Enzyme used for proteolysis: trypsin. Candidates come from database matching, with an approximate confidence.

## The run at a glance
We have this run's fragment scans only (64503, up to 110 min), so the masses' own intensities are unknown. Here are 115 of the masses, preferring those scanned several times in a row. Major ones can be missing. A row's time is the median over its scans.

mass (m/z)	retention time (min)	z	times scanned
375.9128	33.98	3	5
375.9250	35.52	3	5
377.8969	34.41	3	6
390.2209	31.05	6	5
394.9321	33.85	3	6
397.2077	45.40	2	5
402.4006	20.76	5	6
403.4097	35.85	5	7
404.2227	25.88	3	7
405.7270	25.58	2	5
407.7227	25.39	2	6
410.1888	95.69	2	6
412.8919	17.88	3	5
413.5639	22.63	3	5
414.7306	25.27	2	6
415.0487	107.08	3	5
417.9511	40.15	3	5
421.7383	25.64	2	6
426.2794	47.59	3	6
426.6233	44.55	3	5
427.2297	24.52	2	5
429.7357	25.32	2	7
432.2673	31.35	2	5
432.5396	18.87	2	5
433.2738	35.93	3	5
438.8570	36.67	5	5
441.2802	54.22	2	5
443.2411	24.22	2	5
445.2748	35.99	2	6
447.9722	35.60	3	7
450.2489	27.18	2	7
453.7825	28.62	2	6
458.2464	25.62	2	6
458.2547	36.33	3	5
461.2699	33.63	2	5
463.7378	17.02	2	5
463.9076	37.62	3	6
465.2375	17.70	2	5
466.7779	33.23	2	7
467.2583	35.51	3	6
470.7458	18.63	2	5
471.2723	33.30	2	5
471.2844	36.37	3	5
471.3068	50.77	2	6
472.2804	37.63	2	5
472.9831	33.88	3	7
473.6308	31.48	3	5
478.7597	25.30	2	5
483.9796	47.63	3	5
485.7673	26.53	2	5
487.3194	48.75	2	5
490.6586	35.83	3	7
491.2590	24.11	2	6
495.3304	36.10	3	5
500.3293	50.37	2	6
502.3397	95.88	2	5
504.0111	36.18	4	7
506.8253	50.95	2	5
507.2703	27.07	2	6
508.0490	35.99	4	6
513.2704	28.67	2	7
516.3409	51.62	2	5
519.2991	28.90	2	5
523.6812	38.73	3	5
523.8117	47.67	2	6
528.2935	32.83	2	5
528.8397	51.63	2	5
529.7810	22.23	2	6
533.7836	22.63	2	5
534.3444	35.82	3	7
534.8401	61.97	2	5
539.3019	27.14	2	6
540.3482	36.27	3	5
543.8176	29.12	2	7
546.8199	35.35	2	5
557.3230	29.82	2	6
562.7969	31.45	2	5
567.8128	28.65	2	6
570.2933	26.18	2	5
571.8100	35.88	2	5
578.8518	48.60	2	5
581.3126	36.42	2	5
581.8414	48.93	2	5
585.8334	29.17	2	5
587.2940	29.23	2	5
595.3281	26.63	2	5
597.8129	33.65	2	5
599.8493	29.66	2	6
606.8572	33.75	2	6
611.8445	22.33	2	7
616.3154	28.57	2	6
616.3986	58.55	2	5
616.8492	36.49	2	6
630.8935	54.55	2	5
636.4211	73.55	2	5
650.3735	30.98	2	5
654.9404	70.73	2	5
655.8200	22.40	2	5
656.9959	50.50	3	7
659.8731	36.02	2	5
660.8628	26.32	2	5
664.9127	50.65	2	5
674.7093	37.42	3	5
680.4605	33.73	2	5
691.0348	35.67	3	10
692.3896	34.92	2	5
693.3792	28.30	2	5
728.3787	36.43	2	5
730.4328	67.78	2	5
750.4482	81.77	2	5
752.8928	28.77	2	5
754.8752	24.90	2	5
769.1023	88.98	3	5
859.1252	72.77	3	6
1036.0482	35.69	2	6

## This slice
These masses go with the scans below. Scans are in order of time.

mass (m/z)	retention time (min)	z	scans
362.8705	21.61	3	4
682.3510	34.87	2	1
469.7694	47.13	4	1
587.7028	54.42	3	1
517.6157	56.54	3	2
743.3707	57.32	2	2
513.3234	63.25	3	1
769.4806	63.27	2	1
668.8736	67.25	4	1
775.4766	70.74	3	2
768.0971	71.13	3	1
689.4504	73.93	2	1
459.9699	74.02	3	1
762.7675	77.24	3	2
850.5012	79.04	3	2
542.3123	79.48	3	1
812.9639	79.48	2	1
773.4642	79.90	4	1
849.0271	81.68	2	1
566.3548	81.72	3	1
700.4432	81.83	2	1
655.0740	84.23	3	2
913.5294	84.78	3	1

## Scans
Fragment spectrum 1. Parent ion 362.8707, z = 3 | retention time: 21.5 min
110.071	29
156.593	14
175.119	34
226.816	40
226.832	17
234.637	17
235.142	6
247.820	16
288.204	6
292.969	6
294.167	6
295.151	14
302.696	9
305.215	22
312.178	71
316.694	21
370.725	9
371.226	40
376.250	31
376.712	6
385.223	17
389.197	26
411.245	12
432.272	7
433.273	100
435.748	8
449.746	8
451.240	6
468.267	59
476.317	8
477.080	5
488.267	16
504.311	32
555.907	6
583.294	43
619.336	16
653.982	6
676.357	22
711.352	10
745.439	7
First choice: (tmtpro)-AGADGVHR [almost certain]
Annotated peaks:
| m/z | ion |
|---|---|
| 175.12 | y(1) |
| 312.18 | y(2) |
| 156.59 | y(2)++ |
| 411.25 | y(3) |
| 468.27 | y(4) |
| 234.64 | y(4)++ |
| 583.29 | y(5) |
| 711.35 | y(7) |
| 376.25 | b(1) |
| 433.27 | b(2) |
| 504.31 | b(3) |
| 619.34 | b(4) |
| 676.36 | b(5) |
| 294.17 | y(2)-H2O |
| 295.15 | y(2)-NH3 |
| 451.24 | y(4)-NH3 |
| 476.32 | a(3) |
| 110.07 | imm(H) |
| 305.22 | whole tag |

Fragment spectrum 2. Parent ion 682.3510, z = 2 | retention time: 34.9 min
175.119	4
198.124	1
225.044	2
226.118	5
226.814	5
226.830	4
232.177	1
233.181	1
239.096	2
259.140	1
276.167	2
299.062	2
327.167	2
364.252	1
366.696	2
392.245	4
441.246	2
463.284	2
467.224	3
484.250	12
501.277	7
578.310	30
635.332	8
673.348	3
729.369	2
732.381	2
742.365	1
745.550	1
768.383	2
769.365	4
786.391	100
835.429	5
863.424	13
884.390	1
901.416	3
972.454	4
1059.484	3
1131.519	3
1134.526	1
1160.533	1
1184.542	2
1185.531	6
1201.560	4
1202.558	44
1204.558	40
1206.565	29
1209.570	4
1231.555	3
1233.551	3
First choice: (tmtpro)-SADGPMPQTR [almost certain]
Annotated peaks:
| m/z | ion |
|---|---|
| 175.12 | y(1) |
| 276.17 | y(2) |
| 501.28 | y(4) |
| 729.37 | y(6) |
| 786.39 | y(7) |
| 901.42 | y(8) |
| 972.45 | y(9) |
| 392.25 | b(1) |
| 463.28 | b(2) |
| 578.31 | b(3) |
| 635.33 | b(4) |
| 732.38 | b(5) |
| 863.42 | b(6) |
| 259.14 | y(2)-NH3 |
| 484.25 | y(4)-NH3 |
| 768.38 | y(7)-H2O |
| 769.37 | y(7)-NH3 |
| 884.39 | y(8)-NH3 |
| 364.25 | a(1) |
| 835.43 | a(6) |
| 673.35 | parent-H2O++ |
| 198.12 | internal-PQ-CO |
| 226.12 | internal-PQ |
| 327.17 | internal-PQT |

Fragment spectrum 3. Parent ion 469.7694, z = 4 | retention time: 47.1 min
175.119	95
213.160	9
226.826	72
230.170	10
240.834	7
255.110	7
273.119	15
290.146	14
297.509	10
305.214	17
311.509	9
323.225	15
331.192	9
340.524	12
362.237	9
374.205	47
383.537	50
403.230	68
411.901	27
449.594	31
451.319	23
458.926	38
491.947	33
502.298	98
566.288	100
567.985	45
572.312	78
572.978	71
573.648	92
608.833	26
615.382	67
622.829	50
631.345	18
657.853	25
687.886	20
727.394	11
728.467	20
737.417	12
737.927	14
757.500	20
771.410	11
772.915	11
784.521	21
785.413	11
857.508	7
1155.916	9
First choice: (tmtpro)-TRGDREEIIVIDR [almost certain]
Annotated peaks:
| m/z | ion |
|---|---|
| 175.12 | y(1) |
| 290.15 | y(2) |
| 403.23 | y(3) |
| 502.30 | y(4) |
| 615.38 | y(5) |
| 728.47 | y(6) |
| 857.51 | y(7) |
| 657.85 | y(11)++ |
| 297.51 | b(5)+++ |
| 340.52 | b(6)+++ |
| 383.54 | b(7)+++ |
| 631.35 | b(8)++ |
| 687.89 | b(9)++ |
| 458.93 | b(9)+++ |
| 737.42 | b(10)++ |
| 491.95 | b(10)+++ |
| 567.99 | b(12)+++ |
| 273.12 | y(2)-NH3 |
| 727.39 | y(12)-NH3++ |
| 566.29 | b(7)-NH3++ |
| 622.83 | b(8)-NH3++ |
| 213.16 | internal-IV |
| 305.21 | whole tag |

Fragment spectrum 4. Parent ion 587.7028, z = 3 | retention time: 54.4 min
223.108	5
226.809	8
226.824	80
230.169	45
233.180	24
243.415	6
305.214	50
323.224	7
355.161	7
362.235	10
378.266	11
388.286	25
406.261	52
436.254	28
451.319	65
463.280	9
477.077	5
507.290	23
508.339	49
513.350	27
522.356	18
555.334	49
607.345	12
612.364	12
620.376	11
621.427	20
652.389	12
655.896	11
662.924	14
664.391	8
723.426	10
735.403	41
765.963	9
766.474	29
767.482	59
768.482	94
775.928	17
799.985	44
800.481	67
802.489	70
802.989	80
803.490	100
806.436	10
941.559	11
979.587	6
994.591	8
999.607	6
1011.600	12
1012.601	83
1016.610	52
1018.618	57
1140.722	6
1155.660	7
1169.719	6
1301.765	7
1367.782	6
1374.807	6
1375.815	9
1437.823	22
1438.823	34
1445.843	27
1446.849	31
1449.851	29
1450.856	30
First choice: (tmtpro)-MAIDAAK(tmtpro)K(tmtpro) via the M+1 peak [highly likely]
Annotated peaks:
| m/z | ion |
|---|---|
| 451.32 | y(1) |
| 513.35 | y(4)++ |
| 1140.72 | y(5) |
| 662.92 | y(7)++ |
| 436.25 | b(1) |
| 507.29 | b(2) |
| 620.38 | b(3) |
| 735.40 | b(4) |
| 806.44 | b(5) |
| 305.21 | whole tag |

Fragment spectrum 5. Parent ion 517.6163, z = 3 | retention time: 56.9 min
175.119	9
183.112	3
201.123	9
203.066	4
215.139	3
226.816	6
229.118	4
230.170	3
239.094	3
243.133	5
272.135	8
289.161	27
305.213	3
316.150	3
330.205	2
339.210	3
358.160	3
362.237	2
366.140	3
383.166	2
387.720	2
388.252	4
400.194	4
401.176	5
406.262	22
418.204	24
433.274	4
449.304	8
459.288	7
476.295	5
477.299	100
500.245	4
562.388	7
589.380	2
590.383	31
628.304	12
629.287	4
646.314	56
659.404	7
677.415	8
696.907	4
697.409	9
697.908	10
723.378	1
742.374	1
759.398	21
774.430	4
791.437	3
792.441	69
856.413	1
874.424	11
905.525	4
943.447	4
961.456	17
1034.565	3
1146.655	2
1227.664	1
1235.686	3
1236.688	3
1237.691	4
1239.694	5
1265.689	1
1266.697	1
First choice: (tmtpro)-TAISDLEVENR [almost certain]
Annotated peaks:
| m/z | ion |
|---|---|
| 175.12 | y(1) |
| 289.16 | y(2) |
| 418.20 | y(3) |
| 646.31 | y(5) |
| 759.40 | y(6) |
| 874.42 | y(7) |
| 961.46 | y(8) |
| 406.26 | b(1) |
| 477.30 | b(2) |
| 590.38 | b(3) |
| 677.42 | b(4) |
| 792.44 | b(5) |
| 905.53 | b(6) |
| 1034.57 | b(7) |
| 272.14 | y(2)-NH3 |
| 400.19 | y(3)-H2O |
| 401.18 | y(3)-NH3 |
| 500.25 | y(4)-NH3 |
| 628.30 | y(5)-H2O |
| 629.29 | y(5)-NH3 |
| 742.37 | y(6)-NH3 |
| 856.41 | y(7)-H2O |
| 943.45 | y(8)-H2O |
| 459.29 | b(2)-H2O |
| 659.40 | b(4)-H2O |
| 774.43 | b(5)-H2O |
| 449.30 | a(2) |
| 562.39 | a(3) |
| 183.11 | internal-IS-H2O |
| 201.12 | internal-IS |
| 203.07 | internal-SD |
| 215.14 | internal-LE-CO |
| 229.12 | internal-DL |
| 243.13 | internal-LE |
| 316.15 | internal-ISD |
| 358.16 | internal-DLE |
| 305.21 | whole tag |

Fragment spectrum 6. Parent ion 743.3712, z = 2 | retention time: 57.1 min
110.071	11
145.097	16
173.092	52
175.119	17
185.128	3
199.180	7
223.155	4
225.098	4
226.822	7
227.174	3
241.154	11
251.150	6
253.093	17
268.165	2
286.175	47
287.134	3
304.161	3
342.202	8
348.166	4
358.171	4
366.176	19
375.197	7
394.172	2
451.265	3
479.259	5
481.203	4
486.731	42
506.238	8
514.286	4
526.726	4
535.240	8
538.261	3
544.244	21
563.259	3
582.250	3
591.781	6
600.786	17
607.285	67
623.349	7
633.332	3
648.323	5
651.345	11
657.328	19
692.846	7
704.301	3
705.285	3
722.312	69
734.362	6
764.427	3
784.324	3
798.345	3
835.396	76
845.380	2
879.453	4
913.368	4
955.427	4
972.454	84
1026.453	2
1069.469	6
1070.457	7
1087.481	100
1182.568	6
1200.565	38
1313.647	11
First choice: unknown

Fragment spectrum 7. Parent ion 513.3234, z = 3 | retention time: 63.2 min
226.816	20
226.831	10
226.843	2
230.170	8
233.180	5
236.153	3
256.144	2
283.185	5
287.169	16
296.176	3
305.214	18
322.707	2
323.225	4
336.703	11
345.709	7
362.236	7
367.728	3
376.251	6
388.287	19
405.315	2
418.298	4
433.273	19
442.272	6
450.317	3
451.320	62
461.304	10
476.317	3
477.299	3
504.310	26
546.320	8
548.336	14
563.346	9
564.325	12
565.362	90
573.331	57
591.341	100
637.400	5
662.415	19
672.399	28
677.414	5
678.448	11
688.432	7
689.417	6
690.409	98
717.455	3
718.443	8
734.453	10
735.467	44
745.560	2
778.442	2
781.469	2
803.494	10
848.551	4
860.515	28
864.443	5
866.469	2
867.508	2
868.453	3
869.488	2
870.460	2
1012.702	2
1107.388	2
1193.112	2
First choice: (tmtpro)-GAASVIGLNK(tmtpro) [almost certain]
Annotated peaks:
| m/z | ion |
|---|---|
| 451.32 | y(1) |
| 565.36 | y(2) |
| 283.19 | y(2)++ |
| 678.45 | y(3) |
| 735.47 | y(4) |
| 848.55 | y(5) |
| 362.24 | b(1) |
| 433.27 | b(2) |
| 504.31 | b(3) |
| 591.34 | b(4) |
| 690.41 | b(5) |
| 803.49 | b(6) |
| 860.52 | b(7) |
| 548.34 | y(2)-NH3 |
| 717.46 | y(4)-H2O |
| 718.44 | y(4)-NH3 |
| 573.33 | b(4)-H2O |
| 672.40 | b(5)-H2O |
| 476.32 | a(3) |
| 563.35 | a(4) |
| 662.42 | a(5) |
| 305.21 | whole tag |

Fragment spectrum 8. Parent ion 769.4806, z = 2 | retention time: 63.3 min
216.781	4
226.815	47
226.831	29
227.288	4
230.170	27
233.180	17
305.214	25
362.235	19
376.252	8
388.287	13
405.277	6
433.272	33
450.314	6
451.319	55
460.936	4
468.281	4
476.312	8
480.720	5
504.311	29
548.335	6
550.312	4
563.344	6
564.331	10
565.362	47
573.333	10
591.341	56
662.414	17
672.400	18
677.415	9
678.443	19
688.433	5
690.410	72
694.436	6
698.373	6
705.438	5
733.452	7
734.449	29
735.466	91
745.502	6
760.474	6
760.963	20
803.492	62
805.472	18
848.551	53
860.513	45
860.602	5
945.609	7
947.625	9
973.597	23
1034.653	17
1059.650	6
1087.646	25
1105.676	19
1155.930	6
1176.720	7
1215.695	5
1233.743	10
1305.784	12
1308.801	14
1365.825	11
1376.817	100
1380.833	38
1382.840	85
Same neutral mass as scan 7, at another charge and at about the same time. Recurring here: that scan's b(5), b(6), b(7), y(1), y(2), y(3), y(4) and y(5).
First choice: (tmtpro)-GAASVIGLNK(tmtpro) [almost certain]
Annotated peaks:
| m/z | ion |
|---|---|
| 451.32 | y(1) |
| 565.36 | y(2) |
| 678.44 | y(3) |
| 735.47 | y(4) |
| 848.55 | y(5) |
| 947.63 | y(6) |
| 1034.65 | y(7) |
| 1105.68 | y(8) |
| 1176.72 | y(9) |
| 362.24 | b(1) |
| 433.27 | b(2) |
| 504.31 | b(3) |
| 591.34 | b(4) |
| 690.41 | b(5) |
| 803.49 | b(6) |
| 860.51 | b(7) |
| 973.60 | b(8) |
| 1087.65 | b(9) |
| 548.34 | y(2)-NH3 |
| 573.33 | b(4)-H2O |
| 672.40 | b(5)-H2O |
| 405.28 | a(2) |
| 476.31 | a(3) |
| 563.34 | a(4) |
| 662.41 | a(5) |
| 945.61 | a(8) |
| 1059.65 | a(9) |
| 760.47 | parent-H2O++ |
| 760.96 | parent-NH3++ |
| 305.21 | whole tag |

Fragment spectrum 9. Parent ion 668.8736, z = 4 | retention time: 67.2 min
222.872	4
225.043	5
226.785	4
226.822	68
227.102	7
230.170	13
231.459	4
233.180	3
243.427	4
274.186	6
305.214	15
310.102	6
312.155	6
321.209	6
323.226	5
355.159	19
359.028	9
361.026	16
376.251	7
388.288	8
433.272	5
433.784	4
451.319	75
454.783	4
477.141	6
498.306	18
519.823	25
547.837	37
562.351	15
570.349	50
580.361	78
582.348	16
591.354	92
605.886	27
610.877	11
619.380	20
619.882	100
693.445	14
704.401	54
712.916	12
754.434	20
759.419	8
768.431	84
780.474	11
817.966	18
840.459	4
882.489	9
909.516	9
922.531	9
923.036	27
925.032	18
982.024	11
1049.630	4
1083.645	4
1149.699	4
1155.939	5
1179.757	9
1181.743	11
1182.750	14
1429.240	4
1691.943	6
First choice: (tmtpro)-K(tmtpro)EEVSPEQVEESLEK(tmtpro) [almost certain]
Annotated peaks:
| m/z | ion |
|---|---|
| 451.32 | y(1) |
| 580.36 | y(2) |
| 693.45 | y(3) |
| 780.47 | y(4) |
| 909.52 | y(5) |
| 433.78 | b(2)++ |
| 498.31 | b(3)++ |
| 547.84 | b(4)++ |
| 591.35 | b(5)++ |
| 704.40 | b(7)++ |
| 768.43 | b(8)++ |
| 817.97 | b(9)++ |
| 882.49 | b(10)++ |
| 562.35 | y(2)-H2O |
| 582.35 | b(5)-H2O++ |
| 759.42 | b(8)-H2O++ |
| 227.10 | internal-PE |
| 355.16 | internal-PEQ |
| 305.21 | whole tag |

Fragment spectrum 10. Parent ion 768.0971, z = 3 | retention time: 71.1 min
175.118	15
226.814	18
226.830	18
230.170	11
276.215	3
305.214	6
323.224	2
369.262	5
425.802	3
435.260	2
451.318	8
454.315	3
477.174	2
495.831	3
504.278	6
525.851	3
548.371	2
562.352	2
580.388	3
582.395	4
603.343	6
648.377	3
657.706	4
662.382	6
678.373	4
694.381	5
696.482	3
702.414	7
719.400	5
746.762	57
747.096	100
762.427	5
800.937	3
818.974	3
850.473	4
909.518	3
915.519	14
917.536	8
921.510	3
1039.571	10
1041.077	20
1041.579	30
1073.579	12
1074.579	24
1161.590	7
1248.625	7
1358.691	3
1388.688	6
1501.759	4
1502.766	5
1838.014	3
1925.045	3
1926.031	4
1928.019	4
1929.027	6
First choice: (tmtpro)-K(tmtpro)LGM(ox)SMDNVVVTLDR [almost certain]
Annotated peaks:
| m/z | ion |
|---|---|
| 175.12 | y(1) |
| 504.28 | y(4) |
| 603.34 | y(5) |
| 702.41 | y(6) |
| 915.52 | y(8) |
| 1161.59 | y(10) |
| 1248.63 | y(11) |
| 369.26 | b(1)++ |
| 425.80 | b(2)++ |
| 454.32 | b(3)++ |
| 694.38 | b(7)++ |
| 800.94 | b(9)++ |
| 850.47 | b(10)++ |
| 1388.69 | y(13)-CH4SO |
| 1501.76 | y(14)-CH4SO |
| 746.76 | parent-CH4SO+++ |
| 762.43 | parent-NH3+++ |
| 305.21 | whole tag |
| 747.10 | parent-CH4SO+++ isotope |
| 1502.77 | y(14)-CH4SO isotope |

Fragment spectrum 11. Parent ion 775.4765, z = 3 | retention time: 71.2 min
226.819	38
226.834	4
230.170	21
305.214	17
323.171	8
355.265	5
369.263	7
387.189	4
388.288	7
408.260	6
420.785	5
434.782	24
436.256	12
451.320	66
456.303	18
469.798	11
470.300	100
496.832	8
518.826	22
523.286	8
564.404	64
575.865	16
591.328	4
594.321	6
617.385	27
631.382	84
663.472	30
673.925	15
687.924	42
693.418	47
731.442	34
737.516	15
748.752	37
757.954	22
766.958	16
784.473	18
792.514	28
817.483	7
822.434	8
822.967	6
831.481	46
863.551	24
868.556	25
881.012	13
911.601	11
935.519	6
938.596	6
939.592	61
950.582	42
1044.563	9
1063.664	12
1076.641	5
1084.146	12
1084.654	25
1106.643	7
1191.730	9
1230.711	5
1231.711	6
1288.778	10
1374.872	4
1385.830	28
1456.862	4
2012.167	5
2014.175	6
First choice: (tmtpro)-K(tmtpro)MAPPQISAEVLK(tmtpro) [almost certain]
Annotated peaks:
| m/z | ion |
|---|---|
| 451.32 | y(1) |
| 564.40 | y(2) |
| 663.47 | y(3) |
| 792.51 | y(4) |
| 863.55 | y(5) |
| 950.58 | y(6) |
| 1063.66 | y(7) |
| 1191.73 | y(8) |
| 1288.78 | y(9) |
| 1385.83 | y(10) |
| 693.42 | y(10)++ |
| 1456.86 | y(11) |
| 737.52 | b(1) |
| 369.26 | b(1)++ |
| 868.56 | b(2) |
| 434.78 | b(2)++ |
| 939.59 | b(3) |
| 470.30 | b(3)++ |
| 518.83 | b(4)++ |
| 631.38 | b(6)++ |
| 687.92 | b(7)++ |
| 731.44 | b(8)++ |
| 766.96 | b(9)++ |
| 831.48 | b(10)++ |
| 881.01 | b(11)++ |
| 757.95 | b(9)-H2O++ |
| 822.97 | b(10)-NH3++ |
| 911.60 | a(3) |
| 323.17 | internal-PPQ |
| 387.19 | internal-SAEV |
| 436.26 | internal-PPQI |
| 523.29 | internal-PPQIS |
| 594.32 | internal-PPQISA |
| 305.21 | whole tag |

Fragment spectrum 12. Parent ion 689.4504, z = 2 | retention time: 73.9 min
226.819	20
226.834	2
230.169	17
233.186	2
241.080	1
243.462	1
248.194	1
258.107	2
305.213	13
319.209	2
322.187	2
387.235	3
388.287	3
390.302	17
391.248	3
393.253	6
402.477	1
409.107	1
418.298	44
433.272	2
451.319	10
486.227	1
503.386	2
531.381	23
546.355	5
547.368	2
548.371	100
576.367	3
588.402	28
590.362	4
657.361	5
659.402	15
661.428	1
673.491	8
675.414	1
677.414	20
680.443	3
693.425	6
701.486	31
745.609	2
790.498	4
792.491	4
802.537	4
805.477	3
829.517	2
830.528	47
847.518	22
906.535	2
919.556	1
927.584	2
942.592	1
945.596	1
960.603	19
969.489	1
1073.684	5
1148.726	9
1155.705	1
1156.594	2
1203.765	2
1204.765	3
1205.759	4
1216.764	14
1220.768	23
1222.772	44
First choice: (tmtpro)-LLGIEPK(tmtpro) [almost certain]
Annotated peaks:
| m/z | ion |
|---|---|
| 451.32 | y(1) |
| 548.37 | y(2) |
| 677.41 | y(3) |
| 790.50 | y(4) |
| 847.52 | y(5) |
| 960.60 | y(6) |
| 418.30 | b(1) |
| 531.38 | b(2) |
| 588.40 | b(3) |
| 701.49 | b(4) |
| 830.53 | b(5) |
| 927.58 | b(6) |
| 659.40 | y(3)-H2O |
| 387.24 | y(4)-NH3++ |
| 942.59 | y(6)-H2O |
| 390.30 | a(1) |
| 503.39 | a(2) |
| 673.49 | a(4) |
| 802.54 | a(5) |
| 680.44 | parent-H2O++ |
| 305.21 | whole tag |

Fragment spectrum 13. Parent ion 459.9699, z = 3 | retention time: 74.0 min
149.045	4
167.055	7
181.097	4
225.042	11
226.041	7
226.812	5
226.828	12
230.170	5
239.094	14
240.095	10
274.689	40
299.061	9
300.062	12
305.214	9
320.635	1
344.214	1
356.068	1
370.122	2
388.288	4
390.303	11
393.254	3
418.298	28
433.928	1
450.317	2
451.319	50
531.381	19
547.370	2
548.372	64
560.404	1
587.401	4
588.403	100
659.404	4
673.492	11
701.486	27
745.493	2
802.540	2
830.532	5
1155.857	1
Same neutral mass as scan 12, at another charge and at about the same time. Shared peaks include that scan's b(1), b(2), b(3), b(4), b(5), y(1) and y(2).
First choice: (tmtpro)-LLGIEPK(tmtpro) [almost certain]
Annotated peaks:
| m/z | ion |
|---|---|
| 451.32 | y(1) |
| 548.37 | y(2) |
| 274.69 | y(2)++ |
| 418.30 | b(1) |
| 531.38 | b(2) |
| 588.40 | b(3) |
| 701.49 | b(4) |
| 830.53 | b(5) |
| 659.40 | y(3)-H2O |
| 390.30 | a(1) |
| 560.40 | a(3) |
| 673.49 | a(4) |
| 305.21 | whole tag |

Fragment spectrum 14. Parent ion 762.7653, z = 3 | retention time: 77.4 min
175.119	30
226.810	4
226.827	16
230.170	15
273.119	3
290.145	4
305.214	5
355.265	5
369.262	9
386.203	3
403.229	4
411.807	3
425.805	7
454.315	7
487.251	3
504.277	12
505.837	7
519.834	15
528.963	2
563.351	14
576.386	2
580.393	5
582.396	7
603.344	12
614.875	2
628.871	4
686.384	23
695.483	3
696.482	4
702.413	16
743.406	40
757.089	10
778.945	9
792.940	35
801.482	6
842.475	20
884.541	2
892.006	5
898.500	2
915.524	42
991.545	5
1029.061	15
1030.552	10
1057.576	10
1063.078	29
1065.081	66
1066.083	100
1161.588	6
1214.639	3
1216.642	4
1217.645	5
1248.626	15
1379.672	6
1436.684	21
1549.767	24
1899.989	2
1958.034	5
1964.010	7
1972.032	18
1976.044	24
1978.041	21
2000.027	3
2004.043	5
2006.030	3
Compared with scan 10, this peptide measures about 16.00 Da lighter. Recurring here: scan 10's b(3)++, y(1), y(4), y(5), y(6), y(8), y(10) and y(11). Moved by the same mass, divided by the ion's charge: scan 10's b(7)++ to 686.38, b(9)++ to 792.94, b(10)++ to 842.48.
First choice: (tmtpro)-K(tmtpro)LGMSMDNVVVTLDR [almost certain]
Annotated peaks:
| m/z | ion |
|---|---|
| 175.12 | y(1) |
| 290.15 | y(2) |
| 403.23 | y(3) |
| 504.28 | y(4) |
| 603.34 | y(5) |
| 702.41 | y(6) |
| 801.48 | y(7) |
| 915.52 | y(8) |
| 1030.55 | y(9) |
| 1161.59 | y(10) |
| 1248.63 | y(11) |
| 1379.67 | y(12) |
| 1436.68 | y(13) |
| 1549.77 | y(14) |
| 369.26 | b(1)++ |
| 425.81 | b(2)++ |
| 454.32 | b(3)++ |
| 519.83 | b(4)++ |
| 563.35 | b(5)++ |
| 628.87 | b(6)++ |
| 686.38 | b(7)++ |
| 743.41 | b(8)++ |
| 792.94 | b(9)++ |
| 842.48 | b(10)++ |
| 892.01 | b(11)++ |
| 273.12 | y(2)-NH3 |
| 386.20 | y(3)-NH3 |
| 487.25 | y(4)-NH3 |
| 898.50 | y(8)-NH3 |
| 757.09 | parent-NH3+++ |
| 305.21 | whole tag |

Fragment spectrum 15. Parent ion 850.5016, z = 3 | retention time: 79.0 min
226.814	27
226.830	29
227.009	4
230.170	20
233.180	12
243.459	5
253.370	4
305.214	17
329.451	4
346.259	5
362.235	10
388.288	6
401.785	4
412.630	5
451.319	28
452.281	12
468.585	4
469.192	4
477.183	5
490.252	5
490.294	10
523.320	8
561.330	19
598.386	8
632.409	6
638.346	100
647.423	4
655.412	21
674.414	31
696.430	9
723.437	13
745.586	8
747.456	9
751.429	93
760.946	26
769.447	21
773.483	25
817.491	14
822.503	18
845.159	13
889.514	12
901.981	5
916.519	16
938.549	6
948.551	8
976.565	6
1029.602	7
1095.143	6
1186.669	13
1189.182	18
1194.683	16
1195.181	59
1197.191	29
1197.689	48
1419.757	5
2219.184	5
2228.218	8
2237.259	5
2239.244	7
First choice: (tmtpro)-GQALVGK(tmtpro)EEIFNGFK(tmtpro) [almost certain]
Annotated peaks:
| m/z | ion |
|---|---|
| 451.32 | y(1) |
| 598.39 | y(2) |
| 655.41 | y(3) |
| 769.45 | y(4) |
| 916.52 | y(5) |
| 1029.60 | y(6) |
| 938.55 | y(11)++ |
| 362.24 | b(1) |
| 490.29 | b(2) |
| 561.33 | b(3) |
| 674.41 | b(4) |
| 773.48 | b(5) |
| 696.43 | b(8)++ |
| 760.95 | b(9)++ |
| 817.49 | b(10)++ |
| 976.57 | b(13)++ |
| 305.21 | whole tag |

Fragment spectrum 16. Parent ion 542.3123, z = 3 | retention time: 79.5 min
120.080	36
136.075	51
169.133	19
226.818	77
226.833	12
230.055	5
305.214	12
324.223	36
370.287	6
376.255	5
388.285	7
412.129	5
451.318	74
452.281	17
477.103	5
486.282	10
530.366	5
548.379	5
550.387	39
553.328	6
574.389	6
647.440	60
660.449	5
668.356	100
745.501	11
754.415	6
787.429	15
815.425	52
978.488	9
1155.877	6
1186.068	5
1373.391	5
First choice: (tmtpro)-FTDFYPVK(tmtpro) [almost certain]
Annotated peaks:
| m/z | ion |
|---|---|
| 451.32 | y(1) |
| 550.39 | y(2) |
| 647.44 | y(3) |
| 324.22 | y(3)++ |
| 452.28 | b(1) |
| 553.33 | b(2) |
| 668.36 | b(3) |
| 815.43 | b(4) |
| 978.49 | b(5) |
| 787.43 | a(4) |
| 120.08 | imm(F) |
| 136.08 | imm(Y) |
| 305.21 | whole tag |

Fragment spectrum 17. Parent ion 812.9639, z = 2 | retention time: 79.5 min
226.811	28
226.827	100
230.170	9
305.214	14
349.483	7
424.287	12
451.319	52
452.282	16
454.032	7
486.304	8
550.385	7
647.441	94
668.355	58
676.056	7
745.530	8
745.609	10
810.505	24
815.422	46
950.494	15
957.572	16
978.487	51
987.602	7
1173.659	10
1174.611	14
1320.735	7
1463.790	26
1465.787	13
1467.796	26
The same neutral mass as scan 16, at another charge and at about the same time. The peaks in common include that scan's b(1), b(3), b(4), b(5), y(1), y(2) and y(3).
First choice: (tmtpro)-FTDFYPVK(tmtpro) [almost certain]
Annotated peaks:
| m/z | ion |
|---|---|
| 451.32 | y(1) |
| 550.39 | y(2) |
| 647.44 | y(3) |
| 810.51 | y(4) |
| 957.57 | y(5) |
| 452.28 | b(1) |
| 668.36 | b(3) |
| 815.42 | b(4) |
| 978.49 | b(5) |
| 1174.61 | b(7) |
| 424.29 | a(1) |
| 950.49 | a(5) |
| 305.21 | whole tag |

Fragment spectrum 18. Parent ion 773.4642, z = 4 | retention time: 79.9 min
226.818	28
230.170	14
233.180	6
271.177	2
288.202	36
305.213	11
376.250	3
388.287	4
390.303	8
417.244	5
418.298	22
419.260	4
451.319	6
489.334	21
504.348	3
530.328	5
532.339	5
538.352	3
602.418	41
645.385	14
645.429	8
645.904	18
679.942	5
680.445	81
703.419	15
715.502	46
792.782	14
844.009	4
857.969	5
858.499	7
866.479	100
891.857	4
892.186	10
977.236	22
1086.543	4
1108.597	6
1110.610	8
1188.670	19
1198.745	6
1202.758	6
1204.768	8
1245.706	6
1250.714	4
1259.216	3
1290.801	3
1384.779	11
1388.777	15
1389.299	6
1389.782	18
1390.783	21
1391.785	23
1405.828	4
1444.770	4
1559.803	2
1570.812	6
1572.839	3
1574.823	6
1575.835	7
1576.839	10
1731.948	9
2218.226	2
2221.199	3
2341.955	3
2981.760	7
First choice: (tmtpro)-IALIPK(tmtpro)DPNDDK(tmtpro)NTILEIR [almost certain]
Annotated peaks:
| m/z | ion |
|---|---|
| 288.20 | y(2) |
| 417.24 | y(3) |
| 530.33 | y(4) |
| 858.50 | y(7) |
| 1290.80 | y(8) |
| 645.90 | y(8)++ |
| 1405.83 | y(9) |
| 703.42 | y(9)++ |
| 1731.95 | y(12) |
| 866.48 | y(12)++ |
| 1188.67 | y(15)++ |
| 792.78 | y(15)+++ |
| 891.86 | y(18)+++ |
| 418.30 | b(1) |
| 489.33 | b(2) |
| 602.42 | b(3) |
| 715.50 | b(4) |
| 680.45 | b(7)++ |
| 271.18 | y(2)-NH3 |
| 857.97 | y(12)-NH3++ |
| 390.30 | a(1) |
| 645.39 | internal-PK(tmtpro)D |
| 305.21 | whole tag |
| 892.19 | y(18)+++ isotope |

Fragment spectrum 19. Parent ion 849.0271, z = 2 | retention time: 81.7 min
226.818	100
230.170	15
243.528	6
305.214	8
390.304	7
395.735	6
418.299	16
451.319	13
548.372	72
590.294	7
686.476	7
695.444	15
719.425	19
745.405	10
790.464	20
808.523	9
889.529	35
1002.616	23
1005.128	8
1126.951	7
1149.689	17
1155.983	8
First choice: (tmtpro)-IATEAVLFPK(tmtpro) [almost certain]
Annotated peaks:
| m/z | ion |
|---|---|
| 451.32 | y(1) |
| 548.37 | y(2) |
| 695.44 | y(3) |
| 808.52 | y(4) |
| 418.30 | b(1) |
| 719.43 | b(4) |
| 790.46 | b(5) |
| 889.53 | b(6) |
| 1002.62 | b(7) |
| 1149.69 | b(8) |
| 390.30 | a(1) |
| 305.21 | whole tag |

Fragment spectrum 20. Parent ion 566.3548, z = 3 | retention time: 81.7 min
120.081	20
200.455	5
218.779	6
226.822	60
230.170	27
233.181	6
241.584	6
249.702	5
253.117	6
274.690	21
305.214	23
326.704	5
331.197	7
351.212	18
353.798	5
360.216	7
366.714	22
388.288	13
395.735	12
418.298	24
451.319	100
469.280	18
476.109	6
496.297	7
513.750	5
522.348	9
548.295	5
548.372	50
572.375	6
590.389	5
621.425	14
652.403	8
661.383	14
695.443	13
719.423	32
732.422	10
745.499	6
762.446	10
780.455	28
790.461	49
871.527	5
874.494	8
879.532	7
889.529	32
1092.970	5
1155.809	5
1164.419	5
The same neutral mass as scan 19, at another charge and at about the same time. Shared peaks include scan 19's b(1), b(4), b(5), b(6), y(1), y(2) and y(3).
First choice: (tmtpro)-IATEAVLFPK(tmtpro) [almost certain]
Annotated peaks:
| m/z | ion |
|---|---|
| 451.32 | y(1) |
| 548.37 | y(2) |
| 274.69 | y(2)++ |
| 695.44 | y(3) |
| 418.30 | b(1) |
| 719.42 | b(4) |
| 790.46 | b(5) |
| 889.53 | b(6) |
| 572.38 | b(3)-H2O |
| 871.53 | b(6)-H2O |
| 120.08 | imm(F) |
| 305.21 | whole tag |

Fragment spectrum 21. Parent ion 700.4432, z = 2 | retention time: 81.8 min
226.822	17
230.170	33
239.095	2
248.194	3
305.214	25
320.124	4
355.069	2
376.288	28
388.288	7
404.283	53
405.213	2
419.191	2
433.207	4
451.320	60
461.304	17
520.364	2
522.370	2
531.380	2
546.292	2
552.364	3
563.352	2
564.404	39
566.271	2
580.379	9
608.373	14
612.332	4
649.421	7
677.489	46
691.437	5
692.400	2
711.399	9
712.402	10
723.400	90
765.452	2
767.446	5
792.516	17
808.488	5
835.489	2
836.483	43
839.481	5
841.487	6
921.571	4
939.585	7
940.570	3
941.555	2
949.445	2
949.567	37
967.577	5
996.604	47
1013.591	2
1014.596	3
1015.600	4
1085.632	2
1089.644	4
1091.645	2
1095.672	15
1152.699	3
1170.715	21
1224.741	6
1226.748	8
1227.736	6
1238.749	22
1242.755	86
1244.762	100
First choice: (tmtpro)-VGFDILK(tmtpro) [almost certain]
Annotated peaks:
| m/z | ion |
|---|---|
| 451.32 | y(1) |
| 564.40 | y(2) |
| 677.49 | y(3) |
| 792.52 | y(4) |
| 939.59 | y(5) |
| 996.60 | y(6) |
| 404.28 | b(1) |
| 461.30 | b(2) |
| 608.37 | b(3) |
| 723.40 | b(4) |
| 836.48 | b(5) |
| 949.57 | b(6) |
| 921.57 | y(5)-H2O |
| 376.29 | a(1) |
| 580.38 | a(3) |
| 808.49 | a(5) |
| 691.44 | parent-H2O++ |
| 320.12 | internal-GFD |
| 433.21 | internal-GFDI |
| 305.21 | whole tag |

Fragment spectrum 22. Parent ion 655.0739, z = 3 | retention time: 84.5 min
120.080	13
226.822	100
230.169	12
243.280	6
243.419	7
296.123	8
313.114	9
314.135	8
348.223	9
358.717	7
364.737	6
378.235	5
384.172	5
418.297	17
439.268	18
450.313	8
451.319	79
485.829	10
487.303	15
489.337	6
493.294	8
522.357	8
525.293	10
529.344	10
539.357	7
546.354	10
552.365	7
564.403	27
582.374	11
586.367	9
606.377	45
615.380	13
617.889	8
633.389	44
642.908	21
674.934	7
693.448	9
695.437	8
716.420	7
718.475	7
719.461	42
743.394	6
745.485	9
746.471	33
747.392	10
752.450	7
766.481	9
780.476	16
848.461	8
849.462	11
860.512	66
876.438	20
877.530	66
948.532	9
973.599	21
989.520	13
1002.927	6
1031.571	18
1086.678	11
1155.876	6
First choice: (tmtpro)-IAGSINLLPSEIK(tmtpro) [almost certain]
Annotated peaks:
| m/z | ion |
|---|---|
| 451.32 | y(1) |
| 564.40 | y(2) |
| 693.45 | y(3) |
| 780.48 | y(4) |
| 877.53 | y(5) |
| 439.27 | y(5)++ |
| 418.30 | b(1) |
| 489.34 | b(2) |
| 546.35 | b(3) |
| 633.39 | b(4) |
| 746.47 | b(5) |
| 860.51 | b(6) |
| 973.60 | b(7) |
| 1086.68 | b(8) |
| 615.38 | b(4)-H2O |
| 718.48 | a(5) |
| 296.12 | internal-PSE-H2O |
| 314.14 | internal-PSE |

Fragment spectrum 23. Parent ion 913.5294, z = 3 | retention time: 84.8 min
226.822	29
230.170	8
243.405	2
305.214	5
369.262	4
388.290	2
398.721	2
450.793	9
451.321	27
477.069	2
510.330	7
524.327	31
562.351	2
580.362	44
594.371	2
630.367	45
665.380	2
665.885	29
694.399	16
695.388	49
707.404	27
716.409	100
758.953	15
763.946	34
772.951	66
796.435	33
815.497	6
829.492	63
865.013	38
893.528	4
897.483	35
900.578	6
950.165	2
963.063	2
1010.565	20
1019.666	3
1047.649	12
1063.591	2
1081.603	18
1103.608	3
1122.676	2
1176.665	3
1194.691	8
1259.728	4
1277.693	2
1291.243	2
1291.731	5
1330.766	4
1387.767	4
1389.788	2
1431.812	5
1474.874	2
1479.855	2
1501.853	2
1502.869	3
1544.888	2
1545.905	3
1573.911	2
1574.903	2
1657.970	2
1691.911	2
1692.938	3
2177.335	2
First choice: (tmtpro)-K(tmtpro)YFPDATILALTTN(deam)EK(tmtpro) [almost certain]
Annotated peaks:
| m/z | ion |
|---|---|
| 451.32 | y(1) |
| 580.36 | y(2) |
| 695.39 | y(3) |
| 796.44 | y(4) |
| 398.72 | y(4)++ |
| 897.48 | y(5) |
| 1010.57 | y(6) |
| 1081.60 | y(7) |
| 1194.69 | y(8) |
| 1479.86 | y(11) |
| 369.26 | b(1)++ |
| 900.58 | b(2) |
| 450.79 | b(2)++ |
| 1047.65 | b(3) |
| 524.33 | b(3)++ |
| 1259.73 | b(5) |
| 630.37 | b(5)++ |
| 1330.77 | b(6) |
| 665.89 | b(6)++ |
| 1431.81 | b(7) |
| 716.41 | b(7)++ |
| 1544.89 | b(8) |
| 772.95 | b(8)++ |
| 1657.97 | b(9) |
| 829.49 | b(9)++ |
| 865.01 | b(10)++ |
| 562.35 | y(2)-H2O |
| 1063.59 | y(7)-H2O |
| 707.40 | b(7)-H2O++ |
| 763.95 | b(8)-H2O++ |
| 963.06 | b(12)-H2O++ |
| 305.21 | whole tag |

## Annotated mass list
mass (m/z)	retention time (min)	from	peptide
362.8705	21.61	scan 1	(tmtpro)-AGADGVHR
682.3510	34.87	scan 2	(tmtpro)-SADGPMPQTR
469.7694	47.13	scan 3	(tmtpro)-TRGDREEIIVIDR
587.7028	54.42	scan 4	(tmtpro)-MAIDAAK(tmtpro)K(tmtpro) via the M+1 peak
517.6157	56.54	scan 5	(tmtpro)-TAISDLEVENR
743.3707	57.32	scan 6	unknown
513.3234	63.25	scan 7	(tmtpro)-GAASVIGLNK(tmtpro)
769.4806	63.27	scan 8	(tmtpro)-GAASVIGLNK(tmtpro)
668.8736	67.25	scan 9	(tmtpro)-K(tmtpro)EEVSPEQVEESLEK(tmtpro)
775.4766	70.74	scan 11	(tmtpro)-K(tmtpro)MAPPQISAEVLK(tmtpro)
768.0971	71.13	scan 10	(tmtpro)-K(tmtpro)LGM(ox)SMDNVVVTLDR
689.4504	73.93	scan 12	(tmtpro)-LLGIEPK(tmtpro)
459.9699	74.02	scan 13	(tmtpro)-LLGIEPK(tmtpro)
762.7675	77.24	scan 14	(tmtpro)-K(tmtpro)LGMSMDNVVVTLDR
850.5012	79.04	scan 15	(tmtpro)-GQALVGK(tmtpro)EEIFNGFK(tmtpro)
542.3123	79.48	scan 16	(tmtpro)-FTDFYPVK(tmtpro)
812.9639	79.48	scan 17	(tmtpro)-FTDFYPVK(tmtpro)
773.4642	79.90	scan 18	(tmtpro)-IALIPK(tmtpro)DPNDDK(tmtpro)NTILEIR
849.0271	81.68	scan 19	(tmtpro)-IATEAVLFPK(tmtpro)
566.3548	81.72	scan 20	(tmtpro)-IATEAVLFPK(tmtpro)
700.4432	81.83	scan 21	(tmtpro)-VGFDILK(tmtpro)
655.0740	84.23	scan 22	(tmtpro)-IAGSINLLPSEIK(tmtpro)
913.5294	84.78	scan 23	(tmtpro)-K(tmtpro)YFPDATILALTTN(deam)EK(tmtpro)